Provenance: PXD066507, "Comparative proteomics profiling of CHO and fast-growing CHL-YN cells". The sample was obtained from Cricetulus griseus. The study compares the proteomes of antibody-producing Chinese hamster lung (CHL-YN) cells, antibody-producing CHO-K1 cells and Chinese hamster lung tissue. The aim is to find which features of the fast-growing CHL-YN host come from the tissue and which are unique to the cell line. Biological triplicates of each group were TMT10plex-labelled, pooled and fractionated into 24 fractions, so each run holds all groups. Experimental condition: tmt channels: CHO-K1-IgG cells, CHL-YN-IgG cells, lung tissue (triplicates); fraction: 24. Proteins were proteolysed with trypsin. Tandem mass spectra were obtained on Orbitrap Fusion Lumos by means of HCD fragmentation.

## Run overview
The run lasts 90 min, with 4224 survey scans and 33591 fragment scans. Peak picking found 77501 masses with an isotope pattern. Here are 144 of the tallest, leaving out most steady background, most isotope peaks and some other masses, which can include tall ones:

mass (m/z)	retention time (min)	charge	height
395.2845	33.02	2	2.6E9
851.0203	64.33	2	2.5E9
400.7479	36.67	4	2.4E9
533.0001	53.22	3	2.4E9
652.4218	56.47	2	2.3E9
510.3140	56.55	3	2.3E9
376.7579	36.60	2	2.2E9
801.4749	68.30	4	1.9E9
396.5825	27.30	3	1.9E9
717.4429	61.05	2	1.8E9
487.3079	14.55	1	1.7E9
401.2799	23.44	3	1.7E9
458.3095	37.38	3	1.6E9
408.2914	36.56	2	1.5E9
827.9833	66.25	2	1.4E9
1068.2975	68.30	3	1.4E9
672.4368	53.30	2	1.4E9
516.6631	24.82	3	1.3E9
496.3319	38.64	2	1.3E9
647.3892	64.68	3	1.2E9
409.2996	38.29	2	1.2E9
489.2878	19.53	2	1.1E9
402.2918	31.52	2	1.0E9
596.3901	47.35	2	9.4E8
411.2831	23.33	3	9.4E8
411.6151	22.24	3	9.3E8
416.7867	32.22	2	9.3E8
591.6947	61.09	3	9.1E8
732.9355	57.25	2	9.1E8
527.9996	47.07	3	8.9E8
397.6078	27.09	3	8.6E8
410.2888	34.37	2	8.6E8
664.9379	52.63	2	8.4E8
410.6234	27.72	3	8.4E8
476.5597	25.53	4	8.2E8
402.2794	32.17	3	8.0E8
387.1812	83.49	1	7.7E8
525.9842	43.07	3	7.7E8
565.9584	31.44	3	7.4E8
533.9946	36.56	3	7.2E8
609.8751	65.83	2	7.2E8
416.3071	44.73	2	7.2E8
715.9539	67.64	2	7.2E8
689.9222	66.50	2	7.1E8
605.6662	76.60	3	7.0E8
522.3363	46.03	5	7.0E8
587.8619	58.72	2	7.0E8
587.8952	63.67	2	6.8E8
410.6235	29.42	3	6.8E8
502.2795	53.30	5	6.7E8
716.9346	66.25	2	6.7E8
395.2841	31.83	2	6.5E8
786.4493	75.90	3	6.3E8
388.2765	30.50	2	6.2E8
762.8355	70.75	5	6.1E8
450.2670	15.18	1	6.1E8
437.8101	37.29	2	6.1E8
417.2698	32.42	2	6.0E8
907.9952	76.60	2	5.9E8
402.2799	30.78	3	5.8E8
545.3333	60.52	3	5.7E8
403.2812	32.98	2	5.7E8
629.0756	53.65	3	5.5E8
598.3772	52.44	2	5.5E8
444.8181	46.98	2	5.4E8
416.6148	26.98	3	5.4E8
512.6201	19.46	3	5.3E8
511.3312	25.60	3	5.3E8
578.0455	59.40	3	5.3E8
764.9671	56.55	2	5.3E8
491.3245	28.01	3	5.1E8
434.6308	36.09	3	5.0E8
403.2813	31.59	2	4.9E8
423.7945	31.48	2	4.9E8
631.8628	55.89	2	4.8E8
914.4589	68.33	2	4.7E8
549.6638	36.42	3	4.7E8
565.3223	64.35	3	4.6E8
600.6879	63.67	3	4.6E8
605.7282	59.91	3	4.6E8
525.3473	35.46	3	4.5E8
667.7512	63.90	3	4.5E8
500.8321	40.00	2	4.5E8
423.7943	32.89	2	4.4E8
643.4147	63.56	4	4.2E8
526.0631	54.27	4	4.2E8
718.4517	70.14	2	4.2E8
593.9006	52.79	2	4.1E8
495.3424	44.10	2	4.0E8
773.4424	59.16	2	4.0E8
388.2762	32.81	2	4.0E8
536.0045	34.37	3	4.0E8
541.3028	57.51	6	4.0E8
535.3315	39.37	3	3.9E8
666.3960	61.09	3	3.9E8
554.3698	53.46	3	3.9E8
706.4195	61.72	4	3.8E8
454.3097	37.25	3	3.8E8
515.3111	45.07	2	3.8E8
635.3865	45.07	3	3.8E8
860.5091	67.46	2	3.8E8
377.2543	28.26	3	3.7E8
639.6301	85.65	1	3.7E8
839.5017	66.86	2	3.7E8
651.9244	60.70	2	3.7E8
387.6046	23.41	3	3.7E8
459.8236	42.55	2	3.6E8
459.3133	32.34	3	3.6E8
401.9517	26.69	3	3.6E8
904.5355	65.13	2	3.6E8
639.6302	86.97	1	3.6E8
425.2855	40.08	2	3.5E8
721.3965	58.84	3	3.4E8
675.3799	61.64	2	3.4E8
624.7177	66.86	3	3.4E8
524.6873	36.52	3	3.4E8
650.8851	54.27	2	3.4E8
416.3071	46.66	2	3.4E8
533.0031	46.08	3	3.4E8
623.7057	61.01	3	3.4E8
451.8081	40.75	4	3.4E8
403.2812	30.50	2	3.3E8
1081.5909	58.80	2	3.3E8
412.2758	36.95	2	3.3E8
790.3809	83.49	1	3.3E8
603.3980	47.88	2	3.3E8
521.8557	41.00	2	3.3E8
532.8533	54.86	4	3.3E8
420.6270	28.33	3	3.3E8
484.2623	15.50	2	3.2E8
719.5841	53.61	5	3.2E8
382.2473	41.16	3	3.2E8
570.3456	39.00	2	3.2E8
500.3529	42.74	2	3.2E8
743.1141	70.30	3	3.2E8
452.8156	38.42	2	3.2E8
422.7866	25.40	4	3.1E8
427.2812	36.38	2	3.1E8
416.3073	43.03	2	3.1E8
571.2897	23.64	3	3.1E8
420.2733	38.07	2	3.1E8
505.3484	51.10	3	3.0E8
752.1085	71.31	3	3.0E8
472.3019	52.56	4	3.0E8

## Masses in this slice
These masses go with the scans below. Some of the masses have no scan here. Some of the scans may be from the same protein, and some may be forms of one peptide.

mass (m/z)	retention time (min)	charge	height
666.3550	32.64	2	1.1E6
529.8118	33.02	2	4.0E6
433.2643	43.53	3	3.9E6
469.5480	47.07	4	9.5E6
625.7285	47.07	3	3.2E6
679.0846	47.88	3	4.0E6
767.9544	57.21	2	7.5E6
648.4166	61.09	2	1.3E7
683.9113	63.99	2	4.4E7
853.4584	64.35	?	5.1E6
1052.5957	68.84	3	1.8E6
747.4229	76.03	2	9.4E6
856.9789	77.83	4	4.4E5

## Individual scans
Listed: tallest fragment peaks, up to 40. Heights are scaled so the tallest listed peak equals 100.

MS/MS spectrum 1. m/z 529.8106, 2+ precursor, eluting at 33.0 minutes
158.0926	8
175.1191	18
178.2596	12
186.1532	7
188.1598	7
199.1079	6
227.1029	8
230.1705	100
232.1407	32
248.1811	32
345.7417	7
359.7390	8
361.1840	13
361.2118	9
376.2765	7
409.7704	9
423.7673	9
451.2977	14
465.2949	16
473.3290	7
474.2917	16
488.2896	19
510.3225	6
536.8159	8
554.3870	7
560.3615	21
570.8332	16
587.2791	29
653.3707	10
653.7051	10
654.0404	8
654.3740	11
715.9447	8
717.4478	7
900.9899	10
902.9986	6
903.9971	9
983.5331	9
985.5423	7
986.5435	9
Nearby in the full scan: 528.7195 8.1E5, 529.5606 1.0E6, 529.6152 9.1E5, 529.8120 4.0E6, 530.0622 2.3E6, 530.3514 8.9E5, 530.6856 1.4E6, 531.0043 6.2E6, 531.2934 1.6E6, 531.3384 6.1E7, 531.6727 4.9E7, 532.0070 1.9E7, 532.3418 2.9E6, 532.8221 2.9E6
Peak annotations: -
Sequence: not identified

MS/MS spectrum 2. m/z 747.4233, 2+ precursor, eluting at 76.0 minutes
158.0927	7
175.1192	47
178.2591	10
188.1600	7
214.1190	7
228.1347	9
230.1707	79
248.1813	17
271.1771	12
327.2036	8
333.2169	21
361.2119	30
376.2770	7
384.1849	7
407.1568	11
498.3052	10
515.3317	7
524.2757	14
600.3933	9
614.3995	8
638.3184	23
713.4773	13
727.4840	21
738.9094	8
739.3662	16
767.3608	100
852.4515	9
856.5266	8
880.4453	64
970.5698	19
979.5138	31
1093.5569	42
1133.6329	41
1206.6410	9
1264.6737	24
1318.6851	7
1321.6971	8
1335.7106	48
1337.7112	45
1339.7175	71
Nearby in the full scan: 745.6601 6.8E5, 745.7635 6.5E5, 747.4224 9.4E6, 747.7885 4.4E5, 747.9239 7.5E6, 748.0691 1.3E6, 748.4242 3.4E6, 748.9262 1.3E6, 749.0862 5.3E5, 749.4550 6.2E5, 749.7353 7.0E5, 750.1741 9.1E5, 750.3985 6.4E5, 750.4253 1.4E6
Peak annotations:
mz,ion
175.12,y1 +R
515.33,y4 +NLL
614.40,y5 +V
727.48,y6 +I
856.53,y7 +E
970.57,y8 +N
1133.63,y9 +Y
361.21,b1 +[TMT6plex]-M
524.28,b2 +Y
638.32,b3 +N
767.36,b4 +E
880.45,b5 +I
979.51,b6 +V
1093.56,b7 +N
1206.64,b8 +L
158.09,y1-NH3
271.18,y2-NH3
498.31,y4-NH3
333.22,a1
739.37,a4
852.45,a5
738.91,precursor-NH3(2+)
214.12,int. VN
228.13,int. NL
327.20,int. IVN
407.16,int. YNE
230.17,tag ion
Sequence: [TMT6plex]-MYNEIVNLLR - 0.99

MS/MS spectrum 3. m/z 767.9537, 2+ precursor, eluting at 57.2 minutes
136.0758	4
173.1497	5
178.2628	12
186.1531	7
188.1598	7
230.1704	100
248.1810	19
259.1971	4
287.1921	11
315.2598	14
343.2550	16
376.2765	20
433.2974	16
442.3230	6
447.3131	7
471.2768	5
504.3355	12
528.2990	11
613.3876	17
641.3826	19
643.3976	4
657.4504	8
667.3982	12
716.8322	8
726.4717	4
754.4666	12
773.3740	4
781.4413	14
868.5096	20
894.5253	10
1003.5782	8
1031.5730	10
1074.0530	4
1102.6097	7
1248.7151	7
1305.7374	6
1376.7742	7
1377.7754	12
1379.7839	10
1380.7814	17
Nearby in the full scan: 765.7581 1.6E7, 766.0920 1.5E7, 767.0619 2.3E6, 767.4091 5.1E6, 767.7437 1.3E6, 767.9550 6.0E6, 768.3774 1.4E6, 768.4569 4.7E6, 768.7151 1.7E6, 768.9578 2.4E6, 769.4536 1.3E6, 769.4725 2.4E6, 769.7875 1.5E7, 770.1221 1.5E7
Peak annotations:
mz,ion
376.28,y1 +K[TMT6plex]
433.30,y2 +G
504.34,y3 +A
667.40,y4 +Y
781.44,y5 +N
894.53,y6 +L
1248.72,y10
287.19,b1 +[TMT6plex]-G
471.28,b3 +PS
528.30,b4 +G
641.38,b5 +L
754.47,b6 +L
868.51,b7 +N
1031.57,b8 +Y
1102.61,b9 +A
259.20,a1
613.39,a5
726.47,a6
1003.58,a8
136.08,imm(Y)
230.17,tag ion
Sequence: [TMT6plex]-GPSGLLNYAGK[TMT6plex] - 0.99

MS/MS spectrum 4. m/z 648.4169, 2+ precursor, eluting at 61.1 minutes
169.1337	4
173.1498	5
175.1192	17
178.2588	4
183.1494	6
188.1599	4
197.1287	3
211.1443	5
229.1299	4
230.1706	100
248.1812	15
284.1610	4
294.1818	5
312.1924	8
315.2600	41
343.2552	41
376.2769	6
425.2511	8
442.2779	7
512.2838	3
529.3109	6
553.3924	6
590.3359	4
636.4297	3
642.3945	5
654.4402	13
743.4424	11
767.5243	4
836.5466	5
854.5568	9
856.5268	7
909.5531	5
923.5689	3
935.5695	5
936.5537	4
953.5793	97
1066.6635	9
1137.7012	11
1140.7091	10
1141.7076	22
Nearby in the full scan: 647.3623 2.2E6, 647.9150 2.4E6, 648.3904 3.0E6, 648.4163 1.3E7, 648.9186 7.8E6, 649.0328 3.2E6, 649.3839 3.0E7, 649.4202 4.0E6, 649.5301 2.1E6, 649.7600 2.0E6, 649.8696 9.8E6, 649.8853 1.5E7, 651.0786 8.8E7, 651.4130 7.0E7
Peak annotations:
mz,ion
175.12,y1 +R
442.28,y4 +PVA
529.31,y5 +S
642.39,y6 +I
743.44,y7 +T
856.53,y8 +L
953.58,y9 +P
343.26,b1 +[TMT6plex]-L
553.39,b3 +PL
654.44,b4 +T
767.52,b5 +I
854.56,b6 +S
229.13,y2-NH3
425.25,y4-NH3
512.28,y5-NH3
935.57,y9-H2O
936.55,y9-NH3
636.43,b4-H2O
836.55,b6-H2O
315.26,a1
169.13,int. PV-CO
183.15,int. PL-CO
197.13,int. PV
211.14,int. PL
284.16,int. SPV
294.18,int. PLT-H2O
312.19,int. PLT
230.17,tag ion
Sequence: [TMT6plex]-LPLTISPVAR - 0.99

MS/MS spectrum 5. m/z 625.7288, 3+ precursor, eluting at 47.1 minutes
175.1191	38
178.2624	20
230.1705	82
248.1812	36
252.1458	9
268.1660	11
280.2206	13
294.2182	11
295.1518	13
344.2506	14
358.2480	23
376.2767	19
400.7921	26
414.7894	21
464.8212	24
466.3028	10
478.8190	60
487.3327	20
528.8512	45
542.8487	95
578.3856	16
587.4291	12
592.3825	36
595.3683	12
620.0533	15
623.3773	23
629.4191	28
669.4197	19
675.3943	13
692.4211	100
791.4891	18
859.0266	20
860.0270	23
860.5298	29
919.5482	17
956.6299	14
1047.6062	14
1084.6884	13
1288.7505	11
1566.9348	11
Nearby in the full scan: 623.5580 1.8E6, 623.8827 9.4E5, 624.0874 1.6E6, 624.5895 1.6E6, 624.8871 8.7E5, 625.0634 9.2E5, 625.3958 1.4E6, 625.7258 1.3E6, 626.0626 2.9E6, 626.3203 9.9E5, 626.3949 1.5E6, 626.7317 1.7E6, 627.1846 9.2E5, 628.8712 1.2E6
Peak annotations:
mz,ion
175.12,y1 +R
595.37,y5
692.42,y6 +P
791.49,y7 +V
919.55,y8 +Q
1047.61,y9 +Q
1288.75,y11 +QL
587.43,b1 +[TMT6plex]-K[TMT6plex]
294.22,b1(2+)
358.25,b2(2+) +Q
414.79,b3(2+) +L
956.63,b4 +Q
478.82,b4(2+)
1084.69,b5 +Q
542.85,b5(2+)
592.38,b6(2+) +V
669.42,b8(2+) +PG
295.15,y2-NH3
675.39,y6-NH3
620.05,precursor-NH3(3+)
268.17,int. PGL
230.17,tag ion
Sequence: [TMT6plex]-K[TMT6plex]QLQQVPGLLHR - 0.99

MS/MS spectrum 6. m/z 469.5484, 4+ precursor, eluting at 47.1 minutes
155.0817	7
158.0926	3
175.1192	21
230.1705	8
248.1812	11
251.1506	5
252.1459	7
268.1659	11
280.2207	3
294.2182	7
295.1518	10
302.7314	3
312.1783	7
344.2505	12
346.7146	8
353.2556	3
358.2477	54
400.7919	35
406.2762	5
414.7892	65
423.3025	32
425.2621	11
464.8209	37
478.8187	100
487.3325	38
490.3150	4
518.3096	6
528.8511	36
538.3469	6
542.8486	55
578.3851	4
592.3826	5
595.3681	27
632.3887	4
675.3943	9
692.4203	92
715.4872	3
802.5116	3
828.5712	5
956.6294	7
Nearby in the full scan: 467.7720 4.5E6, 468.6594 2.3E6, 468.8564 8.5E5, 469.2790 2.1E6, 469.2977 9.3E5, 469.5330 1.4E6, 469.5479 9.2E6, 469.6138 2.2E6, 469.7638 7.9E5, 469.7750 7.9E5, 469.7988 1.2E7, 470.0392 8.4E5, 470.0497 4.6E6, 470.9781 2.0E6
Same neutral mass as scan 5, at another charge and at about the same time. The peaks in common include scan 5's b3(2+), b4, b4(2+), b5(2+), b6(2+), y1, y5 and y6.
Peak annotations:
mz,ion
175.12,y1 +R
312.18,y2 +H
425.26,y3 +L
538.35,y4 +L
595.37,y5 +G
692.42,y6 +P
346.71,y6(2+)
294.22,b1(2+) +[TMT6plex]-K[TMT6plex]
715.49,b2 +Q
358.25,b2(2+)
828.57,b3 +L
414.79,b3(2+)
956.63,b4 +Q
478.82,b4(2+)
542.85,b5(2+) +Q
592.38,b6(2+) +V
158.09,y1-NH3
295.15,y2-NH3
675.39,y6-NH3
406.28,b3-NH3(2+)
155.08,int. PG
251.15,int. LH
268.17,int. PGL
518.31,int. PGLLH
230.17,tag ion
Sequence: [TMT6plex]-K[TMT6plex]QLQQVPGLLHR - 0.99

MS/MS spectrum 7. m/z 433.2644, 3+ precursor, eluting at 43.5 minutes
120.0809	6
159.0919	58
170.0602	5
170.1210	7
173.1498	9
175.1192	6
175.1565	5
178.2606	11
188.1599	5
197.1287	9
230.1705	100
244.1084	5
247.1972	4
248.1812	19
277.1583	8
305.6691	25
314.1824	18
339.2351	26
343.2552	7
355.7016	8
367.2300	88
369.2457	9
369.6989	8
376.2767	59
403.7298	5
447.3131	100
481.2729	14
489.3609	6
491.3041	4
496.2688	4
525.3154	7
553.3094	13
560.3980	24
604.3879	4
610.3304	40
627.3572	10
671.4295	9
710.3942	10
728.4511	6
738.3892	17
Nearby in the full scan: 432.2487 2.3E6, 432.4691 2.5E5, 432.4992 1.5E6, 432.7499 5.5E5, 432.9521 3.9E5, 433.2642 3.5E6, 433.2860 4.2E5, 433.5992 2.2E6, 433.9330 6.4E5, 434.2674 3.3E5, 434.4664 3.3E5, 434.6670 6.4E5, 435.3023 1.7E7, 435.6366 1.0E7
Peak annotations:
mz,ion
376.28,y1 +K[TMT6plex]
447.31,y2 +A
560.40,y3 +I
367.23,b1 +[TMT6plex]-H
553.31,b2 +W
277.16,b2(2+)
610.33,b3 +G
305.67,b3(2+)
738.39,b4 +Q
369.70,b4(2+)
671.43,y4-NH3
728.45,y5-NH3
339.24,a1
525.32,a2
710.39,a4
244.11,int. WG
159.09,imm(W)
230.17,tag ion
Sequence: [TMT6plex]-HWGQIAK[TMT6plex] - 0.99

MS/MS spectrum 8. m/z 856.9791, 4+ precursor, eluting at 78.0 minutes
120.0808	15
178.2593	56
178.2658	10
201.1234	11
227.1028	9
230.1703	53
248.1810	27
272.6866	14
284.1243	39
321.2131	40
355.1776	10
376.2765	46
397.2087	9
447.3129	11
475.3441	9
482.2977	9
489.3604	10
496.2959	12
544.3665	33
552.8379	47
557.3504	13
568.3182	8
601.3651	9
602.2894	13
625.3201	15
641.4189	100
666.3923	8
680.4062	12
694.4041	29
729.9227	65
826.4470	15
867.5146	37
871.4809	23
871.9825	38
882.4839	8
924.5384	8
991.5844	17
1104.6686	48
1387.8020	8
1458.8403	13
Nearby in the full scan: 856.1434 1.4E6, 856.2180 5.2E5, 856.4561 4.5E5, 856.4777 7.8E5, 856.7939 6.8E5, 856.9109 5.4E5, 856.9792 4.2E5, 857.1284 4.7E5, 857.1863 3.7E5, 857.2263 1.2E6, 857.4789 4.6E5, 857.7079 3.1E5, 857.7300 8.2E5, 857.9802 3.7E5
Peak annotations:
mz,ion
376.28,y1 +K[TMT6plex]
447.31,y2 +A
544.37,y3 +P
272.69,y3(2+)
641.42,y4 +P
321.21,y4(2+)
867.51,y6 +PE
991.58,b4
496.30,b4(2+)
1104.67,b5 +L
552.84,b5(2+)
601.37,b6(2+) +P
1387.80,b7 +W
694.40,b7(2+)
1458.84,b8 +A
729.92,b8(2+)
871.48,b11(2+) +PAD
201.12,int. LS
227.10,int. PE
284.12,int. PAD
355.18,int. PWA
397.21,int. PADL
625.32,int. PADLLD
230.17,tag ion
871.98,b11(2+) M+1
Sequence: [TMT6plex]-K[TMT6plex]C[Carbamidomethyl]MLLPWAPADLLDLSSSTPEPPAK[TMT6plex] - 0.90

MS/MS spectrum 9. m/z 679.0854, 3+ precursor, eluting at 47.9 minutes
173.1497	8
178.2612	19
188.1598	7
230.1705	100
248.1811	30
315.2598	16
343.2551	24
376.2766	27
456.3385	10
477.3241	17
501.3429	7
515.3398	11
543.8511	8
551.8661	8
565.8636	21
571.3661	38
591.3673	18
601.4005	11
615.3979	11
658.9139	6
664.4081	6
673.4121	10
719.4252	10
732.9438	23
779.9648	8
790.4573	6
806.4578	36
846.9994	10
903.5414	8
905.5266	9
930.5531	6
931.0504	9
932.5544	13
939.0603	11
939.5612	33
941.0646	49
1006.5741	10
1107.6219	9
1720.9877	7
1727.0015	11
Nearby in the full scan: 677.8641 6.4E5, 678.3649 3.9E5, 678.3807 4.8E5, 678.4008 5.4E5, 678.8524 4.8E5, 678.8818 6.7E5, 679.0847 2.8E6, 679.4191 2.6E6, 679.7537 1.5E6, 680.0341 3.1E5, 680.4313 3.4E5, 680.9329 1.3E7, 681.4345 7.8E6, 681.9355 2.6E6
Peak annotations:
mz,ion
376.28,y1 +K[TMT6plex]
477.32,y2 +T
591.37,y3 +N
719.43,y4 +Q
806.46,y5 +S
905.53,y6 +V
1006.57,y7 +T
1107.62,y8 +T
732.94,y9(2+) +K[TMT6plex]
790.46,y10(2+) +D
847.00,y11(2+) +L
343.26,b1 +[TMT6plex]-L
456.34,b2 +L
571.37,b3 +D
515.34,b5(2+) +K[TMT6plex]T
565.86,b6(2+) +T
615.40,b7(2+) +V
658.91,b8(2+) +S
779.96,b10(2+) +QN
315.26,a1
673.41,precursor-NH3(3+)
230.17,tag ion
Sequence: [TMT6plex]-LLDK[TMT6plex]TTVSQNTK[TMT6plex] - 0.99

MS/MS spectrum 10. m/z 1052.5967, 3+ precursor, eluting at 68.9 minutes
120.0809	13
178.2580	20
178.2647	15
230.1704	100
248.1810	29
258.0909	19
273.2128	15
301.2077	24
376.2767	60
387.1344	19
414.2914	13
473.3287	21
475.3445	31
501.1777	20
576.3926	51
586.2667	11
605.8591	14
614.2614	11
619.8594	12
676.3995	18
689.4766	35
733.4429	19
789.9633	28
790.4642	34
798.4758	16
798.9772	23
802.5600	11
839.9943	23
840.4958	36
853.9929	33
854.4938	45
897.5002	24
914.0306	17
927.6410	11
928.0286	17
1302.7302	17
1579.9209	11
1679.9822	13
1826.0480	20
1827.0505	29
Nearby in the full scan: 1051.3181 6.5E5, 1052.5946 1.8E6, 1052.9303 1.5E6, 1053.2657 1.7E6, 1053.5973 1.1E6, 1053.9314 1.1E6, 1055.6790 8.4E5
Peak annotations:
mz,ion
376.28,y1 +K[TMT6plex]
475.34,y2 +V
576.39,y3 +T
689.48,y4 +L
802.56,y5 +L
1302.73,y9
301.21,b1 +[TMT6plex]-A
414.29,b2 +L
619.86,b9(2+)
676.40,b10(2+) +L
789.96,b12(2+) +LN
853.99,b13(2+) +Q
897.50,b6-NH3
273.21,a1
473.33,a3
258.09,int. PC[Carbamidomethyl]
387.13,int. PC[Carbamidomethyl]E
501.18,int. PC[Carbamidomethyl]EN
614.26,int. PC[Carbamidomethyl]ENL
120.08,imm(F)
230.17,tag ion
790.46,b12(2+) M+1
854.49,b13(2+) M+1
Sequence: [TMT6plex]-ALSQERPQVLLNQFPC[Carbamidomethyl]ENLLTVK[TMT6plex] - 0.99

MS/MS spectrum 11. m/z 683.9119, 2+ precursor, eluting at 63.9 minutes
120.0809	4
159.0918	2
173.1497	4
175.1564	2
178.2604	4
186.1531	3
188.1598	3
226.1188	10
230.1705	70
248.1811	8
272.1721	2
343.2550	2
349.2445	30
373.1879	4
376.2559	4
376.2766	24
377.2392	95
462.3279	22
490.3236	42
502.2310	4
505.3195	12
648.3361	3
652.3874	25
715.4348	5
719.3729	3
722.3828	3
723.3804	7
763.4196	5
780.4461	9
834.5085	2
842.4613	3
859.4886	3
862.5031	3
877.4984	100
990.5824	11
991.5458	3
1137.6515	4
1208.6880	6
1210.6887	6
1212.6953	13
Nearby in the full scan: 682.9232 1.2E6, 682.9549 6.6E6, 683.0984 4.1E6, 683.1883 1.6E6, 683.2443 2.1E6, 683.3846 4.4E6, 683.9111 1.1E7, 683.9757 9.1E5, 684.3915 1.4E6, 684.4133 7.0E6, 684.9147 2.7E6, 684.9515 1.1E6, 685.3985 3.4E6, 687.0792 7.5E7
Peak annotations:
mz,ion
376.28,y1 +K[TMT6plex]
505.32,y2 +E
652.39,y3 +F
780.45,y4 +Q
877.50,y5 +P
990.58,y6 +I
377.24,b1 +[TMT6plex]-F
490.32,b2 +I
715.43,b4 +PQ
862.50,b5 +F
991.55,b6 +E
763.42,y4-NH3
859.49,y5-H2O
349.24,a1
462.33,a2
834.51,a5
226.12,int. PQ
373.19,int. PQF
502.23,int. PQFE
120.08,imm(F)
230.17,tag ion
Sequence: [TMT6plex]-FIPQFEK[TMT6plex] - 0.99

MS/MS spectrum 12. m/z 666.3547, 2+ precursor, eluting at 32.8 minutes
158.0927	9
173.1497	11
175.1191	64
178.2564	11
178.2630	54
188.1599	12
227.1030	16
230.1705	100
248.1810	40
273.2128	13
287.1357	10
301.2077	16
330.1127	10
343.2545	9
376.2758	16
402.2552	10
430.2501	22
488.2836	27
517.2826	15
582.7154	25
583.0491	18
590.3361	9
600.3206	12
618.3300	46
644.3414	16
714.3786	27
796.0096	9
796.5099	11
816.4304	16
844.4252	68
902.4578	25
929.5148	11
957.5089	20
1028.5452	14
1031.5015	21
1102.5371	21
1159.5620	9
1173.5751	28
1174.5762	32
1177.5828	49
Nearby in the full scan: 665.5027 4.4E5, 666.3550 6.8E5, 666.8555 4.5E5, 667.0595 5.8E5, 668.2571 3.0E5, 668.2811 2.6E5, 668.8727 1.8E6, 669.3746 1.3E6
Peak annotations:
mz,ion
175.12,y1 +R
488.28,y4 +IAE
714.38,y6 +PE
902.46,y8 +ST
1031.50,y9 +E
301.21,b1 +[TMT6plex]-A
430.25,b2 +E
517.28,b3 +S
618.33,b4 +T
844.43,b6 +PE
957.51,b7 +I
1028.55,b8 +A
158.09,y1-NH3
287.14,y2-NH3
600.32,b4-H2O
273.21,a1
402.26,a2
590.34,a4
816.43,a6
929.51,a7
227.10,int. PE
230.17,tag ion
Sequence: [TMT6plex]-AESTPEIAER - 0.99

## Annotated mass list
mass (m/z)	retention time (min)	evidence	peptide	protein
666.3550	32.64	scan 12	[TMT6plex]-AESTPEIAER	a variant or close relative of Gps1
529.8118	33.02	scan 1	not assigned	-
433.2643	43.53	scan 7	[TMT6plex]-HWGQIAK[TMT6plex]	Lipa
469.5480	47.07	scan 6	[TMT6plex]-K[TMT6plex]QLQQVPGLLHR	Ttll12
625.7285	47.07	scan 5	[TMT6plex]-K[TMT6plex]QLQQVPGLLHR	Ttll12
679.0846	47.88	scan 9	[TMT6plex]-LLDK[TMT6plex]TTVSQNTK[TMT6plex]	NADH-cytochrome b5 reductase (G3H3L4)
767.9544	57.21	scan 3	[TMT6plex]-GPSGLLNYAGK[TMT6plex]	NADH-cytochrome b5 reductase (G3H3L4)
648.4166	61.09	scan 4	[TMT6plex]-LPLTISPVAR	Ttll12
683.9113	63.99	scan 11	[TMT6plex]-FIPQFEK[TMT6plex]	Ttll12
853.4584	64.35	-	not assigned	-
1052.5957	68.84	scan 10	[TMT6plex]-ALSQERPQVLLNQFPC[Carbamidomethyl]ENLLTVK[TMT6plex]	Ttll12
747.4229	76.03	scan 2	[TMT6plex]-MYNEIVNLLR	Lipa
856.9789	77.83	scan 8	[TMT6plex]-K[TMT6plex]C[Carbamidomethyl]MLLPWAPADLLDLSSSTPEPPAK[TMT6plex]	Ttll12

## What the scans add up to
- Scans 2 and 7: 2 peptides of Lipase (Lipa, G3HQY6). These scans cover residues 293-299 and 385-394 of its 397 residues.
- Scans 3 and 9: 2 peptides of NADH-cytochrome b5 reductase (LOC100752211, G3H3L4). These scans cover residues 51-62 and 148-158 of its 305 residues.
- Scans 4, 5, 6, 8, 10 and 11: 5 peptides of Tubulin tyrosine ligase-like family, member 12 (Ttll12, G3HXU0). These scans cover residues 144-155, 264-288, 301-310, 357-379 and 542-548 of its 655 residues.